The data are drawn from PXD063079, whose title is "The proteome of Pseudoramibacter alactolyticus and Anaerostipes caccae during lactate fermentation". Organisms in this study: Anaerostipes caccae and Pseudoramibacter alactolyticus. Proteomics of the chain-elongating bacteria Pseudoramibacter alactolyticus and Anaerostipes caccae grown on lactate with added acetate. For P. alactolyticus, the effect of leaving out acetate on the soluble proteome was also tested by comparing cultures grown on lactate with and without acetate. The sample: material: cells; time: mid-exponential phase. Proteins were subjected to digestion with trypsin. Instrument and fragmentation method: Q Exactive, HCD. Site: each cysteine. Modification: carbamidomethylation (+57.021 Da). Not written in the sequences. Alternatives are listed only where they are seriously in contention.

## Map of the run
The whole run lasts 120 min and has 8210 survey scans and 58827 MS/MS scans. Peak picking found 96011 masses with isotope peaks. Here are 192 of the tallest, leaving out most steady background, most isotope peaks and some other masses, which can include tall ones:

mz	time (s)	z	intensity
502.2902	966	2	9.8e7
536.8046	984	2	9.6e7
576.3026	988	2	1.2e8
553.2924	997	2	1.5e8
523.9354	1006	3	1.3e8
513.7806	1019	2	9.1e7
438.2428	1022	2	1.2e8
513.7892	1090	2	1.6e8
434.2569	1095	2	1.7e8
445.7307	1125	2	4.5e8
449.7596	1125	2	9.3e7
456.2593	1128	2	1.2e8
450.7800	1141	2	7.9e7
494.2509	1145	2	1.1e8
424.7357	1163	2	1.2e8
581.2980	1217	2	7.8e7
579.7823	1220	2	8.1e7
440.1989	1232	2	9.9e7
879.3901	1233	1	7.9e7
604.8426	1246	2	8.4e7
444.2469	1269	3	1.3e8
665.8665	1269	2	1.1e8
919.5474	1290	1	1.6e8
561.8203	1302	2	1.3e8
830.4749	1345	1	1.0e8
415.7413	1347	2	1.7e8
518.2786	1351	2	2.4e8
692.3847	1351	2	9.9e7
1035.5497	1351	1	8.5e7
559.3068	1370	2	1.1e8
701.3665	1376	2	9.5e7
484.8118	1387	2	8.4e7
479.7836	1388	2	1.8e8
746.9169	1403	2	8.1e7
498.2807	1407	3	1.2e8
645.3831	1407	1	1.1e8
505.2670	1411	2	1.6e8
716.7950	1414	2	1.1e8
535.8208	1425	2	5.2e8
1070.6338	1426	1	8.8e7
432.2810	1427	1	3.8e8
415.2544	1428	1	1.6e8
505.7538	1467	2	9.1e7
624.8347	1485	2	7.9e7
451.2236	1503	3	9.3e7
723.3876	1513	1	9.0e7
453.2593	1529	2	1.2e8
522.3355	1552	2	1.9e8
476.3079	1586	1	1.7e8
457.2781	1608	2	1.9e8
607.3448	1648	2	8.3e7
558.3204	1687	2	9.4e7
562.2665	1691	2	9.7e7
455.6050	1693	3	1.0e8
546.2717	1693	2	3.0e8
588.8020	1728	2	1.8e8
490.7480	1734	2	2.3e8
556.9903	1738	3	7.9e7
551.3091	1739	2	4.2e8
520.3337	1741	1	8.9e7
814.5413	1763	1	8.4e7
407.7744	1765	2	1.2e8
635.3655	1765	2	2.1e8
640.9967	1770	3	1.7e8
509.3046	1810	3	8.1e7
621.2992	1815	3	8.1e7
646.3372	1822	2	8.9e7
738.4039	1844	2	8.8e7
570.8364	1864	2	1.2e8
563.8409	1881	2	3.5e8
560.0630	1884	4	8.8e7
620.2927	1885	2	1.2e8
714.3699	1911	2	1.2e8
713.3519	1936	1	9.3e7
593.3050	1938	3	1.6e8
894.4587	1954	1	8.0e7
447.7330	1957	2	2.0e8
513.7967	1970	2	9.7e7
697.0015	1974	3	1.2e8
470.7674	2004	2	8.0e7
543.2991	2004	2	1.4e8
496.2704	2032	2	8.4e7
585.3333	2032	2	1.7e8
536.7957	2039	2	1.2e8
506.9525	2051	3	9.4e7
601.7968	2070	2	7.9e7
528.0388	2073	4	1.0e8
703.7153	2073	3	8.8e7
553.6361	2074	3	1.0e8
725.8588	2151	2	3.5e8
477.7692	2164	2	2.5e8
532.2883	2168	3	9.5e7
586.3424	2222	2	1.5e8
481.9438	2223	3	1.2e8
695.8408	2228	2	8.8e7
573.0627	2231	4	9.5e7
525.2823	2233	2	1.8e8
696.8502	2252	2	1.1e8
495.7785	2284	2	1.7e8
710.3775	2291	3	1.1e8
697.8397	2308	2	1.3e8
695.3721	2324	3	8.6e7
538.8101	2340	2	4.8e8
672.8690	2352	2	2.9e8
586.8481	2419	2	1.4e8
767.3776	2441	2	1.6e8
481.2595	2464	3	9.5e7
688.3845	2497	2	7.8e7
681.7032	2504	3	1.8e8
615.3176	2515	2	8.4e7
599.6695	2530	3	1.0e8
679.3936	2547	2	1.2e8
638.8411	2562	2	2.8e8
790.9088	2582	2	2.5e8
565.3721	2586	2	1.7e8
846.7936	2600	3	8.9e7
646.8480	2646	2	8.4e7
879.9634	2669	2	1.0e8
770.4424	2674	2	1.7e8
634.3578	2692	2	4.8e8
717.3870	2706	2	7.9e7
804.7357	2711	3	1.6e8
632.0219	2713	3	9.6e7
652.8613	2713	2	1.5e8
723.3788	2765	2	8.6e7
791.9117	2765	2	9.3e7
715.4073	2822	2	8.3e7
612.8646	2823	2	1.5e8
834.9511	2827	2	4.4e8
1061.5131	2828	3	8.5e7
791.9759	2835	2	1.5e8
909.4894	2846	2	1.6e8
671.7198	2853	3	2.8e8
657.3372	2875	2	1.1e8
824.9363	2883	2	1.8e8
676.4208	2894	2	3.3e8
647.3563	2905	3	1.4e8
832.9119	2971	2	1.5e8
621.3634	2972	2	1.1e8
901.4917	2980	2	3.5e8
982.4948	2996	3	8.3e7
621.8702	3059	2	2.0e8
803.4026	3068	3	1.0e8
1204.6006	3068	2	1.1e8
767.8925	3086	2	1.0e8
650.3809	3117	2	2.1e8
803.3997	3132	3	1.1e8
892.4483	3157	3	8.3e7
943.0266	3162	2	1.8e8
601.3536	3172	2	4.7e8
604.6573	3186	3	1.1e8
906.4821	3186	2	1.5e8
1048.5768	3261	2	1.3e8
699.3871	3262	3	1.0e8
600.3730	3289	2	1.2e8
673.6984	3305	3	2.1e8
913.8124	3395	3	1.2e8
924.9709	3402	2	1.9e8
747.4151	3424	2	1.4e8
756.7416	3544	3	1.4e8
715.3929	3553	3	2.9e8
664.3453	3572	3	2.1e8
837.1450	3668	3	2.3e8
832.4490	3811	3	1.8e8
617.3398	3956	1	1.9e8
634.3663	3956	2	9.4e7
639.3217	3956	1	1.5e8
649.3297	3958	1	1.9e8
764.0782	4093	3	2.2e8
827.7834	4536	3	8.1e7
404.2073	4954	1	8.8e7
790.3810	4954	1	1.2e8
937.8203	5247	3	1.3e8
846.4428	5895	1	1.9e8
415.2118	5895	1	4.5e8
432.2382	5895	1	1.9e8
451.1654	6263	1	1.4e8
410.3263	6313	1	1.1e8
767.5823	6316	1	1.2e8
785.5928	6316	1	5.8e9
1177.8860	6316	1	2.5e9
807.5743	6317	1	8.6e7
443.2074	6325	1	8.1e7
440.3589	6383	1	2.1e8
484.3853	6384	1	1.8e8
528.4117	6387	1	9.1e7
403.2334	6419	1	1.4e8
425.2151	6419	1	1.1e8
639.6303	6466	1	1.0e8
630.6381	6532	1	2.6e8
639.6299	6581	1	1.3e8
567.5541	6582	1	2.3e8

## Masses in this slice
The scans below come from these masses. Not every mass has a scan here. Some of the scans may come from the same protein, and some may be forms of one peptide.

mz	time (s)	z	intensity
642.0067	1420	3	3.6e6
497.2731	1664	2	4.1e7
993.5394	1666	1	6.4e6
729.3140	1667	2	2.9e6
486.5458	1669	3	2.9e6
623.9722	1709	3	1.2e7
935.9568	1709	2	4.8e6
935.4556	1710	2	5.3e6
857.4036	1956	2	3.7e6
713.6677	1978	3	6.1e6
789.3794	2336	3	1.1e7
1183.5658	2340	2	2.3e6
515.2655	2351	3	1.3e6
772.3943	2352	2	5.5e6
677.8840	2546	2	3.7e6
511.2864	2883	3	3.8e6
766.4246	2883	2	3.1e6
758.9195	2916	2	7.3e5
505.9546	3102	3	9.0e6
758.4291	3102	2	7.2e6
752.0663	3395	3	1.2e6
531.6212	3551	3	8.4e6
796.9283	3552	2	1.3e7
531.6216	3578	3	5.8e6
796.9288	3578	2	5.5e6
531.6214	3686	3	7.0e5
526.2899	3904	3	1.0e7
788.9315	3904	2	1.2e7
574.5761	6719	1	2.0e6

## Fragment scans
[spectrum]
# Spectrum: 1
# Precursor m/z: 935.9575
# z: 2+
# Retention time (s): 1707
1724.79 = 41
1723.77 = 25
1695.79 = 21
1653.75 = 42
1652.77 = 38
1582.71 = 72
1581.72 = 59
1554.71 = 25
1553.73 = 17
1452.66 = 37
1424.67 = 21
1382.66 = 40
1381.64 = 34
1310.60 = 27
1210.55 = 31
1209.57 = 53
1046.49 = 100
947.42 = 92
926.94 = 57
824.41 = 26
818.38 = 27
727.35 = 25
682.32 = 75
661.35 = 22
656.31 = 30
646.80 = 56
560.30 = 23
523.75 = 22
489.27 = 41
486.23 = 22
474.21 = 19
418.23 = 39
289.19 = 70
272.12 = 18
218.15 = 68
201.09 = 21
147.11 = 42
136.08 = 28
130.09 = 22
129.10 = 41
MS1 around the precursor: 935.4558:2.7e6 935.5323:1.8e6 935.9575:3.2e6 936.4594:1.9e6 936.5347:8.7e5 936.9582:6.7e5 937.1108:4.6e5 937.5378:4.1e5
Sequences that fit:
#1 RAEEQGFEVYTAAEAAK picked at isotope +1 - near certain, 99%
From: Ketol-acid reductoisomerase (NADP(+)) (ilvC, B0MCX7, Anaerostipes caccae)
What each peak is: b9 at 1046.49, b8 at 947.42, b12-H2O++ at 682.32, y3 at 289.19, y2 at 218.15, b14 at 1581.72, precursor-NH3++ at 926.94, b11-H2O++ at 646.80, b10 at 1209.57, y1 at 147.11, b16 M+1 at 1724.79, y1-H2O at 129.10, y5 at 489.27, y4 at 418.23, b15 at 1652.77, b13 at 1452.66, b12 at 1381.64, immonium Y at 136.08, b7 at 818.38, b11 at 1310.60, y8 at 824.41, b16 at 1723.77, y6 at 560.30, y1-NH3 at 130.09, b9++ at 523.75, y7 at 661.35, b4 at 486.23, y16-H2O at 1695.79, int AE at 201.09, a13 at 1424.67, b8++ at 474.21, int AAE at 272.12, a14 at 1553.73

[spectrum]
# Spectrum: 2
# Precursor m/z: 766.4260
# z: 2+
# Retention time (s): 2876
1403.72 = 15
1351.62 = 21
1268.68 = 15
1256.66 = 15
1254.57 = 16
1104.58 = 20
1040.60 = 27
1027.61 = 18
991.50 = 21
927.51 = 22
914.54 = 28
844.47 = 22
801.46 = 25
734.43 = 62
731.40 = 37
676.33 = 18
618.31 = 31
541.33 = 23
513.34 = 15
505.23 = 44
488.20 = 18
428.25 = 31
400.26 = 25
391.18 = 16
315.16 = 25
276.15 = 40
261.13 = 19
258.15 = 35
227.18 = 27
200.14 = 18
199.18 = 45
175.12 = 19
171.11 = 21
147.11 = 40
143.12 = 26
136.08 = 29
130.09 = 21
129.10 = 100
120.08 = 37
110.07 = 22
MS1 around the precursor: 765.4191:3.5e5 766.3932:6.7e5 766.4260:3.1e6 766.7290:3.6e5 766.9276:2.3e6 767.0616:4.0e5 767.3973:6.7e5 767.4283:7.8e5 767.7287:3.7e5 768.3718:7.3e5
Sequences that fit:
#1 KADIIM[Oxidation]ILINDEK - near certain, 99%
From: Ketol-acid reductoisomerase (NADP(+)) (ilvC, B0MCX7, Anaerostipes caccae)
What each peak is: y1-H2O at 129.10, precursor-CH4SO++ at 734.43, int II-CO at 199.18, y4 at 505.23, y2 at 276.15, y1 at 147.11, y6 at 731.40, y2-H2O at 258.15, y5 at 618.31, b4 at 428.25, b8 at 914.54, int II at 227.18, y9-CH4SO at 1040.60, b3 at 315.16, a4 at 400.26, b7 at 801.46, b5 at 541.33, y8-CH4SO at 927.51, y7 at 844.47, y8 at 991.50, y1-NH3 at 130.09, y9 at 1104.58, int IM[Oxidation] at 261.13, y4-NH3 at 488.20, b2 at 200.14, b9 at 1027.61, y3 at 391.18, a5 at 513.34

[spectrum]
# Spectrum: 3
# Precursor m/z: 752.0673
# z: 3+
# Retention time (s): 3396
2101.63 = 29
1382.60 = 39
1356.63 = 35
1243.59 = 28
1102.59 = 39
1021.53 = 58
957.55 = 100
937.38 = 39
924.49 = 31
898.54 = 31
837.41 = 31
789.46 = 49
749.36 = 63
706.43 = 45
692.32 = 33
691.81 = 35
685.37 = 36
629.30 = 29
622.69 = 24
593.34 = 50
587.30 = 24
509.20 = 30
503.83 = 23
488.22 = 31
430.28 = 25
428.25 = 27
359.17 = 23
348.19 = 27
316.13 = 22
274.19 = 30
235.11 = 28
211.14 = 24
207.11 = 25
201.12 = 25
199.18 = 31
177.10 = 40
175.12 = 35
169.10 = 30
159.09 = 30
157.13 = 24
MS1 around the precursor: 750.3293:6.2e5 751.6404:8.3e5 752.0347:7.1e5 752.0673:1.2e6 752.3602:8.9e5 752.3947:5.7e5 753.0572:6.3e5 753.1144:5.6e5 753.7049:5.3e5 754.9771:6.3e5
Sequences that fit:
#1 KADIIMILINDEKQATM[Oxidation]YK - long shot, 35%
#2 something unlisted - likely, 65%
From: Ketol-acid reductoisomerase (NADP(+)) (ilvC, B0MCX7, Anaerostipes caccae), if the peptide is right
What each peak is: b12++ at 685.37, y11 at 1356.63, b8 at 898.54, y5 at 629.30, y10 at 1243.59, b4 at 428.25

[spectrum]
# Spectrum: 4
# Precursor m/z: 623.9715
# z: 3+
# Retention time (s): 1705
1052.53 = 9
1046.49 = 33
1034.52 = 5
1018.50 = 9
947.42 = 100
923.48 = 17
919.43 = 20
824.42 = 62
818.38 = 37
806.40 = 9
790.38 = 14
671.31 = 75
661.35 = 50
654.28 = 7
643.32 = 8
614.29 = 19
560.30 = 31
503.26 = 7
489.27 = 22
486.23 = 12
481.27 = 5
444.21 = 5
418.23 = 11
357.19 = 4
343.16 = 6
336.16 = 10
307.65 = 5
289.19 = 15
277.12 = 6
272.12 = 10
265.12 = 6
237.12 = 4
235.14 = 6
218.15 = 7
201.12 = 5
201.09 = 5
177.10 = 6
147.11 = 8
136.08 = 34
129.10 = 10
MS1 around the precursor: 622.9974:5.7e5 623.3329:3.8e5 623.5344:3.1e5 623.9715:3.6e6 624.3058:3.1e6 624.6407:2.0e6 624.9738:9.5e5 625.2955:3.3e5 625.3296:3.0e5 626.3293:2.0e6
Sequences that fit:
#1 RAEEQGFEVYTAAEAAK - near certain, 99%
From: Ketol-acid reductoisomerase (NADP(+)) (ilvC, B0MCX7, Anaerostipes caccae)
What each peak is: b8 at 947.42, b6 at 671.31, y8 at 824.42, y7 at 661.35, b7 at 818.38, immonium Y at 136.08, b9 at 1046.49, y6 at 560.30, y5 at 489.27, a8 at 919.43, b5 at 614.29, y9 at 923.48, y3 at 289.19, a7 at 790.38, b4 at 486.23, y4 at 418.23, y1-H2O at 129.10, int AAE at 272.12, b6++ at 336.16, y10 at 1052.53, y8-H2O at 806.40, a9 at 1018.50, a6 at 643.32, y1 at 147.11, b6-NH3 at 654.28, y2 at 218.15, int FE at 277.12, int AAEA at 343.16, int YT at 265.12, int AE at 201.09, b5++ at 307.65, y2-NH3 at 201.12, y10-H2O at 1034.52, int YT-CO at 237.12, b3 at 357.19

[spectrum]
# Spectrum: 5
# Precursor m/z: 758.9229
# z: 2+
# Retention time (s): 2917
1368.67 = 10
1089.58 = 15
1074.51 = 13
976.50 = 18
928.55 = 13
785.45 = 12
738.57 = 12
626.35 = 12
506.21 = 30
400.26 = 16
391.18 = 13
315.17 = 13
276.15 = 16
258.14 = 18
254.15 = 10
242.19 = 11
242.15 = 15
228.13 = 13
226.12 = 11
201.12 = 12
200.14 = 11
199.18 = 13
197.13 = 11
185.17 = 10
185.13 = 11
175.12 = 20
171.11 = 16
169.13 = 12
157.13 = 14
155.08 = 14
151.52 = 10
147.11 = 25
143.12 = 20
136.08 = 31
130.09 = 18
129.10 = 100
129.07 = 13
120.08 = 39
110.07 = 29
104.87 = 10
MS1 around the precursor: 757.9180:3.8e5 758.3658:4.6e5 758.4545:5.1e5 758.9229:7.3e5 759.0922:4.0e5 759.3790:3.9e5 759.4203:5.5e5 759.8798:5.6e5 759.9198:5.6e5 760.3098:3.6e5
Against scan 2, the neutral mass is about 15.01 Da lighter. Recurring here: that scan's b2, b3, y1, y2 and y3. Moved by the same mass: that scan's y8 to 976.50, y9 to 1089.58.
Sequences that fit:
#1 KADIIMILIN[Deamidated]DEK - near certain, 99%
From: Ketol-acid reductoisomerase (NADP(+)) (ilvC, B0MCX7, Anaerostipes caccae)
What each peak is: y1-H2O at 129.10, y4 at 506.21, y1 at 147.11, y8 at 976.50, y2-H2O at 258.14, y1-NH3 at 130.09, y2 at 276.15, y9 at 1089.58, y3 at 391.18, b3 at 315.17, b7 at 785.45, b2 at 200.14

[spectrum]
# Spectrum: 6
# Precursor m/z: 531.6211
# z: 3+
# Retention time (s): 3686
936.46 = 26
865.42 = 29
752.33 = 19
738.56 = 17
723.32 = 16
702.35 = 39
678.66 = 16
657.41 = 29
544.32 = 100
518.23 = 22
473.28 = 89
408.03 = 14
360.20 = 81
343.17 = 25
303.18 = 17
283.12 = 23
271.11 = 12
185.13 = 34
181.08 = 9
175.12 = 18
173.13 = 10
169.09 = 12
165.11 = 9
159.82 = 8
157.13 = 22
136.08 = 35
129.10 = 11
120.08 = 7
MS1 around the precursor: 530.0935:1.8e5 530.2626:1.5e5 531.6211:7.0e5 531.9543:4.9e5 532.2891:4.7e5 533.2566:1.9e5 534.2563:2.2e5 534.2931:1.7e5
Sequences that fit:
#1 ALDM[Oxidation]ALAYALAIGGAR - near certain, 99%
From: Ketol-acid reductoisomerase (NADP(+)) (ilvC, B0MCX7, Anaerostipes caccae)
What each peak is: y6 at 544.32, y5 at 473.28, y4 at 360.20, b7 at 702.35, immonium Y at 136.08, b2 at 185.13, b8 at 865.42, y7 at 657.41, b9 at 936.46, y4-NH3 at 343.17, b5 at 518.23, a2 at 157.13, y1 at 175.12, y3 at 303.18

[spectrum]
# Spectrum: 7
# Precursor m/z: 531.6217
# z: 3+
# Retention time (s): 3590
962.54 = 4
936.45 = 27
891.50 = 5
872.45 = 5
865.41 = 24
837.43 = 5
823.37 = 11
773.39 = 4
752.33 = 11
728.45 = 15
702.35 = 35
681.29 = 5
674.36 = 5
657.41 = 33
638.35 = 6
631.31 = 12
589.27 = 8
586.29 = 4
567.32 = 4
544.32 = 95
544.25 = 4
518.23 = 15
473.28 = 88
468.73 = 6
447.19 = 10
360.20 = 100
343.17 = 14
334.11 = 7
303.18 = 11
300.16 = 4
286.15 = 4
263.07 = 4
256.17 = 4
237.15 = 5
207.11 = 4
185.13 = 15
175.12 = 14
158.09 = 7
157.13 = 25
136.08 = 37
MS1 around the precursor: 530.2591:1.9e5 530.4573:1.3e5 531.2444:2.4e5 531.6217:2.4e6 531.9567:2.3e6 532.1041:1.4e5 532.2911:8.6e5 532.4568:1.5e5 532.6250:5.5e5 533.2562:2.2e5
Same precursor as scan 6, but 2 min earlier. Shared peaks include that scan's b8, b9, y1, y3, y4, y5, y6 and y7.
Sequences that fit:
#1 ALDM[Oxidation]ALAYALAIGGAR - near certain, 99%
From: Ketol-acid reductoisomerase (NADP(+)) (ilvC, B0MCX7, Anaerostipes caccae)
What each peak is: y4 at 360.20, y6 at 544.32, y5 at 473.28, immonium Y at 136.08, b7 at 702.35, y7 at 657.41, b9 at 936.45, a2 at 157.13, b8 at 865.41, b2 at 185.13, b5 at 518.23, y8 at 728.45, y1 at 175.12, y4-NH3 at 343.17, b6 at 631.31, y3 at 303.18, b4 at 447.19, int DM[Oxidation]A at 334.11, y1-NH3 at 158.09, b7-CH4SO at 638.35, y9 at 891.50, a7 at 674.36, b9-CH4SO at 872.45, y5++ at 237.15, b6-CH4SO at 567.32, int ALA at 256.17, int DM[Oxidation] at 263.07, y3-NH3 at 286.15, b3 at 300.16, y10 at 962.54

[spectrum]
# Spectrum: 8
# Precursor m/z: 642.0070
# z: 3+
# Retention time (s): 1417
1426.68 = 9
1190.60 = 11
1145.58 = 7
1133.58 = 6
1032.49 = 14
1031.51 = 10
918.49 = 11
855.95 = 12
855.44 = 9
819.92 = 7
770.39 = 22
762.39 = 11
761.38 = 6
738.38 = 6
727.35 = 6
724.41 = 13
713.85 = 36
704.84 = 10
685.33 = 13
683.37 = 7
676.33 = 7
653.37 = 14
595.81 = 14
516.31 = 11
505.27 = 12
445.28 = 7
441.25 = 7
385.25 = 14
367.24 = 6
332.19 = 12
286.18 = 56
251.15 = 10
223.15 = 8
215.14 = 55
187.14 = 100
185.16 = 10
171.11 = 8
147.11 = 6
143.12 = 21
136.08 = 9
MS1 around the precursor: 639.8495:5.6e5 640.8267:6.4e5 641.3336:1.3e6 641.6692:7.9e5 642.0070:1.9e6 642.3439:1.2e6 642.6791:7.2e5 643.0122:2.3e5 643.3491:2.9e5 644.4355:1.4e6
Sequences that fit: unidentified

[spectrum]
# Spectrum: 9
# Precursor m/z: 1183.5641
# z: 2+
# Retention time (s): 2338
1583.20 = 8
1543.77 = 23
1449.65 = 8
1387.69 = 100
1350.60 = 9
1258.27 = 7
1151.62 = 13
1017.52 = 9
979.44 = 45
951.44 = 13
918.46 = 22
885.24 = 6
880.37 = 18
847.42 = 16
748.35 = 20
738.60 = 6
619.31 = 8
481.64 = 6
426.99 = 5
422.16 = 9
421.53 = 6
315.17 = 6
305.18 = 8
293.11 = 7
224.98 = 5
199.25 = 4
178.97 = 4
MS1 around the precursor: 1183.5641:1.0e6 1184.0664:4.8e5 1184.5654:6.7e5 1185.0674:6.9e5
Sequences that fit:
#1 SEYEEGKGVPCLVAVEQDATGK - very likely, 90%
From: Ketol-acid reductoisomerase (NADP(+)) (ilvC, B0MCX7, Anaerostipes caccae)
What each peak is: y13 at 1387.69, b9 at 979.44, y15 at 1543.77, y9 at 918.46, y7 at 748.35, b8 at 880.37, y8 at 847.42, a9 at 951.44, y10 at 1017.52, int EYE at 422.16, y6 at 619.31, y3 at 305.18, int EY at 293.11, int EGK at 315.17

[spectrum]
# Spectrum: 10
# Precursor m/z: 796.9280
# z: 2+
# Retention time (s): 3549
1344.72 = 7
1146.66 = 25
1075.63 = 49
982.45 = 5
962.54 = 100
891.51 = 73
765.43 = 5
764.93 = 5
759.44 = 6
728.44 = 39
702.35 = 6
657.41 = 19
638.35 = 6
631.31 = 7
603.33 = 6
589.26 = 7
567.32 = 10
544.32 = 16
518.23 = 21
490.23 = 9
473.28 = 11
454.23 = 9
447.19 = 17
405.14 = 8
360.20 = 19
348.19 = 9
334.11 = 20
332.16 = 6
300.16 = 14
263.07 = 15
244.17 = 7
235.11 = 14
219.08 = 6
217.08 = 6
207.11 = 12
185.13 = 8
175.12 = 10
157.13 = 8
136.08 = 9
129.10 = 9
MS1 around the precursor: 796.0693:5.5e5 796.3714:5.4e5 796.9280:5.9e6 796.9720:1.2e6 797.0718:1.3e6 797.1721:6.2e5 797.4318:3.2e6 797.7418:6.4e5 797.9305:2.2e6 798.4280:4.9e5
Same neutral mass as scan 6, in a different charge state, but 2 min earlier. Recurring here: scan 6's b2, b5, b7, y1, y4, y5, y6 and y7.
Sequences that fit:
#1 ALDM[Oxidation]ALAYALAIGGAR - near certain, 99%
From: Ketol-acid reductoisomerase (NADP(+)) (ilvC, B0MCX7, Anaerostipes caccae)
What each peak is: y10 at 962.54, y9 at 891.51, y11 at 1075.63, y8 at 728.44, y12 at 1146.66, b5 at 518.23, int DM[Oxidation]A at 334.11, y7 at 657.41, y4 at 360.20, b4 at 447.19, y6 at 544.32, int DM[Oxidation] at 263.07, b3 at 300.16, int AY at 235.11, int AY-CO at 207.11, y5 at 473.28, b6-CH4SO at 567.32, y1 at 175.12, immonium Y at 136.08, int LAY at 348.19, b5-CH4SO at 454.23, b2 at 185.13, a2 at 157.13, b6 at 631.31, y14-CH4SO at 1344.72, int M[Oxidation]AL at 332.16, b7-CH4SO at 638.35, b7 at 702.35, int M[Oxidation]A at 219.08, precursor-CH4SO++ M+1 at 765.43, precursor-CH4SO++ at 764.93

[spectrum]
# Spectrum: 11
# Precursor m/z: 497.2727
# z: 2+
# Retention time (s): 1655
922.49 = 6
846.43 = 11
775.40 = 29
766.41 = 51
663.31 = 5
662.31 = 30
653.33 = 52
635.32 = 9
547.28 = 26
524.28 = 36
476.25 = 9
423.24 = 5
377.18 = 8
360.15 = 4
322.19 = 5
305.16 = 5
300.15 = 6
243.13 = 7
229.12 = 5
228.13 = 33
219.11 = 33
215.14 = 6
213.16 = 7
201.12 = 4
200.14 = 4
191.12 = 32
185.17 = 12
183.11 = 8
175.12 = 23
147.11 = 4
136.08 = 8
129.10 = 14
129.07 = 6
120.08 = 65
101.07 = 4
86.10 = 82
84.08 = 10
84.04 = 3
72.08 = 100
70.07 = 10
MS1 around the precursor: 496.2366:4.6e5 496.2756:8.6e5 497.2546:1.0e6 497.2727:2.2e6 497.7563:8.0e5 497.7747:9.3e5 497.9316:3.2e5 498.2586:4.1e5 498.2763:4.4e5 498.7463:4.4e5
Sequences that fit:
#1 AGVLETTFR - near certain, 99%
From: Ketol-acid reductoisomerase (NADP(+)) (ilvC, B0MCX7, Anaerostipes caccae)
What each peak is: immonium V at 72.08, immonium L/I at 86.10, immonium F at 120.08, y5 at 653.33, y6 at 766.41, y4 at 524.28, b3 at 228.13, y1 at 175.12, int VL-CO at 185.17, y5-H2O at 635.32, int LE at 243.13, int VL at 213.16, b2 at 129.07, int LE-CO at 215.14, y2 at 322.19, y2-NH3 at 305.16, y3 at 423.24, a2 at 101.07, a3 at 200.14, immonium E-H2O at 84.04
Apparently also in the isolation window: FALDAVSDR (2+), giving b2 at 219.11, y3 at 377.18, y5 at 547.28, y6 at 662.31, y7 at 775.40, y8 at 846.43

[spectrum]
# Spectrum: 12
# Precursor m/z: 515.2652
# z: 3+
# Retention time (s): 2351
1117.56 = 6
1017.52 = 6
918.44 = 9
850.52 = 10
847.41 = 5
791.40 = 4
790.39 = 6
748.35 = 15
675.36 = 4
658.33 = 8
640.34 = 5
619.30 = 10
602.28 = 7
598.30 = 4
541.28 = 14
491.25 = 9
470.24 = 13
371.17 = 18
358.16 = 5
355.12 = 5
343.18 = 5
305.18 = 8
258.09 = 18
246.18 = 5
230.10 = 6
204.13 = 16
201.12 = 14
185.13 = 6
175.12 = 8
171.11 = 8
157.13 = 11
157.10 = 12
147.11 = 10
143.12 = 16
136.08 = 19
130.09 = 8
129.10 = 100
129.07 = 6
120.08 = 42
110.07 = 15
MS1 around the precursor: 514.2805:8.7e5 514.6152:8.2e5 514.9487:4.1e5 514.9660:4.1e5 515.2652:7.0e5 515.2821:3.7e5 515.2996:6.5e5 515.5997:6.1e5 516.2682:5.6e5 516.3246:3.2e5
Against scan 9, the neutral mass is about 822.34 Da lighter. Recurring here: scan 9's y3, y6, y7, y8 and y10. Moved by the same mass: scan 9's b9 to 157.10 (b2 here).
Sequences that fit:
#1 GVPCLVAVEQDATGK - near certain, 99%
From: Ketol-acid reductoisomerase (NADP(+)) (ilvC, B0MCX7, Anaerostipes caccae)
What each peak is: a2 at 129.10, int PCL at 371.17, int PC at 258.09, int VA-CO at 143.12, y2 at 204.13, y7 at 748.35, int PCLVA at 541.28, int VPCL at 470.24, b2 at 157.10, y1 at 147.11, y6 at 619.30, y5 at 491.25, y3 at 305.18, y1-NH3 at 130.09, int VA at 171.11, y6-NH3 at 602.28, y10 at 1017.52, int PC-CO at 230.10, y8 at 847.41

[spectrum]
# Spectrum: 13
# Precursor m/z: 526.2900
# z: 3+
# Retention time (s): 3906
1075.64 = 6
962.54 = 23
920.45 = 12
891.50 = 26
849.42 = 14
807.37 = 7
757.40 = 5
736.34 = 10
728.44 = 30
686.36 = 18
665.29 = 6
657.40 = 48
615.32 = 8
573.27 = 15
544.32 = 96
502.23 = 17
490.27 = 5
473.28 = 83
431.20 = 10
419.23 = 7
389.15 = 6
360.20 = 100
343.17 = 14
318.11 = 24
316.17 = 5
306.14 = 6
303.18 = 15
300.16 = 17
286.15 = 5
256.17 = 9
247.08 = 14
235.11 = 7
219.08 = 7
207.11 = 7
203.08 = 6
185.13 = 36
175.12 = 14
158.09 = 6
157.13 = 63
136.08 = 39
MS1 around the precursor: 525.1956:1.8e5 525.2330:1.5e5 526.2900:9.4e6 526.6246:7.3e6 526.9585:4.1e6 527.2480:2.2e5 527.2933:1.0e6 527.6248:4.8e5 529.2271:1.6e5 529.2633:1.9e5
Relative to scan 10, this peptide measures about 15.99 Da lighter. The peaks in common include that scan's y4, y5, y6, y7, y8, y9, y10 and y11. Shifted by that mass: scan 10's b4 to 431.20, b5 to 502.23, b6 to 615.32, b7 to 686.36.
Sequences that fit:
#1 ALDMALAYALAIGGAR - near certain, 99%
From: Ketol-acid reductoisomerase (NADP(+)) (ilvC, B0MCX7, Anaerostipes caccae)
What each peak is: y4 at 360.20, y6 at 544.32, y5 at 473.28, a2 at 157.13, y7 at 657.40, immonium Y at 136.08, b2 at 185.13, y8 at 728.44, y9 at 891.50, int DMA at 318.11, y10 at 962.54, b7 at 686.36, b5 at 502.23, b3 at 300.16, y3 at 303.18, y1 at 175.12, int DM at 247.08, b8 at 849.42, y4-NH3 at 343.17, b9 at 920.45, b4 at 431.20, int ALA at 256.17, b6 at 615.32, int DM-CO at 219.08, int AY-CO at 207.11, int AY at 235.11, int ALAY at 419.23, int AYA at 306.14, y11 at 1075.64, int MA at 203.08, y1-NH3 at 158.09, y3-NH3 at 286.15, int MAL at 316.17

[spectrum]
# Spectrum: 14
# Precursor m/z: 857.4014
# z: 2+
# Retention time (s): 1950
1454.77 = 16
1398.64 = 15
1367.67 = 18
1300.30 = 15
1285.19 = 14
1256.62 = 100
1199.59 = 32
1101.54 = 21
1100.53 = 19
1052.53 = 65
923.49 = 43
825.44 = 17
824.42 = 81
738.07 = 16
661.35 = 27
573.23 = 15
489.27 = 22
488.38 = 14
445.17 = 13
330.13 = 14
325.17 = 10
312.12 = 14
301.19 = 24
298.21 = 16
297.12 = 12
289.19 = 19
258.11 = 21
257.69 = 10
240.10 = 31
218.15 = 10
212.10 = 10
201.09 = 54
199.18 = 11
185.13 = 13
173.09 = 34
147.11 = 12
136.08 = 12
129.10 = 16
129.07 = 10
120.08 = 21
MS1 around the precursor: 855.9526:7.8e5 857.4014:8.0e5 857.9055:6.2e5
Against scan 4, this peptide measures about 156.10 Da lighter. Recurring here: scan 4's y1, y2, y3, y5, y7, y8, y9 and y10. Shifted by that mass: that scan's b3 to 201.09 (b2 here), b4 to 330.13 (b3 here).
Sequences that fit:
#1 AEEQGFEVYTAAEAAK - near certain, 99%
From: Ketol-acid reductoisomerase (NADP(+)) (ilvC, B0MCX7, Anaerostipes caccae)
What each peak is: y12 at 1256.62, y8 at 824.42, y10 at 1052.53, b2 at 201.09, y9 at 923.49, a2 at 173.09, y11 at 1199.59, int EQ-H2O at 240.10, y7 at 661.35, y5 at 489.27, immonium F at 120.08, int EQ at 258.11, y3 at 289.19, y13-NH3 at 1367.67, y1-H2O at 129.10, b3 at 330.13, b3-H2O at 312.12, y1 at 147.11, immonium Y at 136.08, y2 at 218.15

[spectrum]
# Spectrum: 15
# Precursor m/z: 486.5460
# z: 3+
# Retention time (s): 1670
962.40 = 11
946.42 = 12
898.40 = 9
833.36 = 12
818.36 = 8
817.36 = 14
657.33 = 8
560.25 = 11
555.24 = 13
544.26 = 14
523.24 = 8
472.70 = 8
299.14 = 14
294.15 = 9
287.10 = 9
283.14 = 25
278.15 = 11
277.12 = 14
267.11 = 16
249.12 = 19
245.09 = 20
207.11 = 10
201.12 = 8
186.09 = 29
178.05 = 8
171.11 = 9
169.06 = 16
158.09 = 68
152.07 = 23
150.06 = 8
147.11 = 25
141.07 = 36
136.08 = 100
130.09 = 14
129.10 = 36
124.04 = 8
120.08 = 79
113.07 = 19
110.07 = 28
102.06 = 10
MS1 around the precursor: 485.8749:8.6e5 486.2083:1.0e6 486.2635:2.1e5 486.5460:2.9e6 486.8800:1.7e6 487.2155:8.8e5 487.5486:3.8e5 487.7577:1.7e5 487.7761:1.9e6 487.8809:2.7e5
Sequences that fit:
#1 NAYFECIHEM[Oxidation]K - near certain, 99%
From: Ketol-acid reductoisomerase (NADP(+)) (ilvC, B0MCX7, Anaerostipes caccae)
What each peak is: immonium Y at 136.08, immonium F at 120.08, a2 at 158.09, y1-H2O at 129.10, b2 at 186.09, immonium H at 110.07, y1 at 147.11, int HE at 267.11, b2-NH3 at 169.06, y2-NH3 at 277.12, y1-NH3 at 130.09, y8++ at 555.24, y6 at 833.36, y7 at 962.40, y4 at 560.25, immonium E at 102.06, y2 at 294.15, y8-CH4SO++ at 523.24, y7-H2O++ at 472.70

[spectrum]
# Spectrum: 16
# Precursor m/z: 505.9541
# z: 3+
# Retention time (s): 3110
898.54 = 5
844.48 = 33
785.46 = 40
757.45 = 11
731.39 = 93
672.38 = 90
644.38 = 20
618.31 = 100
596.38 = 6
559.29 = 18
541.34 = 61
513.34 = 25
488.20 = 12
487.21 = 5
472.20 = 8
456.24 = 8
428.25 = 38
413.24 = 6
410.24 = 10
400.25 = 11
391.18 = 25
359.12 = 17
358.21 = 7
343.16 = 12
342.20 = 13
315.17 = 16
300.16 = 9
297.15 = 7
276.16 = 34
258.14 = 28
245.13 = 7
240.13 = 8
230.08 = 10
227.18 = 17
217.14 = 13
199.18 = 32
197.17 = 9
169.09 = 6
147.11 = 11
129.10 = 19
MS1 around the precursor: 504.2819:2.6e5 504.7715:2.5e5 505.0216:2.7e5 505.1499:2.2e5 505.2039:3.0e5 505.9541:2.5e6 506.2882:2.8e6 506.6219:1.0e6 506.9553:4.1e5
Relative to scan 5, this peptide measures about 0.99 Da lighter. Shared peaks include scan 5's b3, b7, y1, y2 and y3.
Sequences that fit:
#1 KADIIMILINDEK - near certain, 99%
From: Ketol-acid reductoisomerase (NADP(+)) (ilvC, B0MCX7, Anaerostipes caccae)
What each peak is: y5 at 618.31, y6 at 731.39, b6 at 672.38, b5 at 541.34, b7 at 785.46, b4 at 428.25, y2 at 276.16, y7 at 844.48, int II-CO at 199.18, y2-H2O at 258.14, a5 at 513.34, y3 at 391.18, a6 at 644.38, y1-H2O at 129.10, int II at 227.18, int NDE at 359.12, b3 at 315.17, int IM-CO at 217.14, int DII at 342.20, int IND at 343.16, y4-NH3 at 488.20, y1 at 147.11, a4 at 400.25, int ND at 230.08, b4-H2O at 410.24, int ADI at 300.16, int LIND at 456.24, int INDE at 472.20, b3-H2O at 297.15, int IIM at 358.21, int IM at 245.13, int ADII at 413.24, y4-H2O at 487.21, b8 at 898.54

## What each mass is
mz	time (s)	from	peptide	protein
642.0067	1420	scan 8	unknown	-
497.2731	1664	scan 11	AGVLETTFR	ilvC
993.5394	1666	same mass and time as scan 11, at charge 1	AGVLETTFR	ilvC
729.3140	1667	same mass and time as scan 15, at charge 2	NAYFECIHEM[Oxidation]K	ilvC
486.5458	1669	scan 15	NAYFECIHEM[Oxidation]K	ilvC
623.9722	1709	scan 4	RAEEQGFEVYTAAEAAK	ilvC
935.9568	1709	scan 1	RAEEQGFEVYTAAEAAK picked at isotope +1	ilvC
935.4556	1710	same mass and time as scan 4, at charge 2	RAEEQGFEVYTAAEAAK	ilvC
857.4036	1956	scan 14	AEEQGFEVYTAAEAAK	ilvC
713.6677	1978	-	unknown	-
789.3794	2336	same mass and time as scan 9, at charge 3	SEYEEGKGVPCLVAVEQDATGK	ilvC
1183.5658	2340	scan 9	SEYEEGKGVPCLVAVEQDATGK	ilvC
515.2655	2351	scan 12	GVPCLVAVEQDATGK	ilvC
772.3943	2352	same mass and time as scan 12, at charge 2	GVPCLVAVEQDATGK	ilvC
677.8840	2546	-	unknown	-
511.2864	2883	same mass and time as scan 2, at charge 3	KADIIM[Oxidation]ILINDEK	ilvC
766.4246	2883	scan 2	KADIIM[Oxidation]ILINDEK	ilvC
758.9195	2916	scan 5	KADIIMILIN[Deamidated]DEK	ilvC
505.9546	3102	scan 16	KADIIMILINDEK	ilvC
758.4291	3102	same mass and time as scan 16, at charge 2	KADIIMILINDEK	ilvC
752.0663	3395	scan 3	KADIIMILINDEKQATM[Oxidation]YK (only a guess)	ilvC, if the peptide is right
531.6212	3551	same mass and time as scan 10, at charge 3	ALDM[Oxidation]ALAYALAIGGAR	ilvC
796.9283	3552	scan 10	ALDM[Oxidation]ALAYALAIGGAR	ilvC
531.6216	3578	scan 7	ALDM[Oxidation]ALAYALAIGGAR	ilvC
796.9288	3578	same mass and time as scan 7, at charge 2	ALDM[Oxidation]ALAYALAIGGAR	ilvC
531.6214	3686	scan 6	ALDM[Oxidation]ALAYALAIGGAR	ilvC
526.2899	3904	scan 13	ALDMALAYALAIGGAR	ilvC
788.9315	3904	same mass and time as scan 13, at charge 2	ALDMALAYALAIGGAR	ilvC
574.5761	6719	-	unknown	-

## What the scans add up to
- Scans 1, 2, 4, 5, 6, 7, 9, 10, 11, 12, 13, 14, 15 and 16: 8 peptides of Ketol-acid reductoisomerase (NADP(+)) (ilvC, B0MCX7, Anaerostipes caccae). These scans cover residues 61-90, 144-190 and 228-238 of its 343 residues. Scan 3 may belong here too.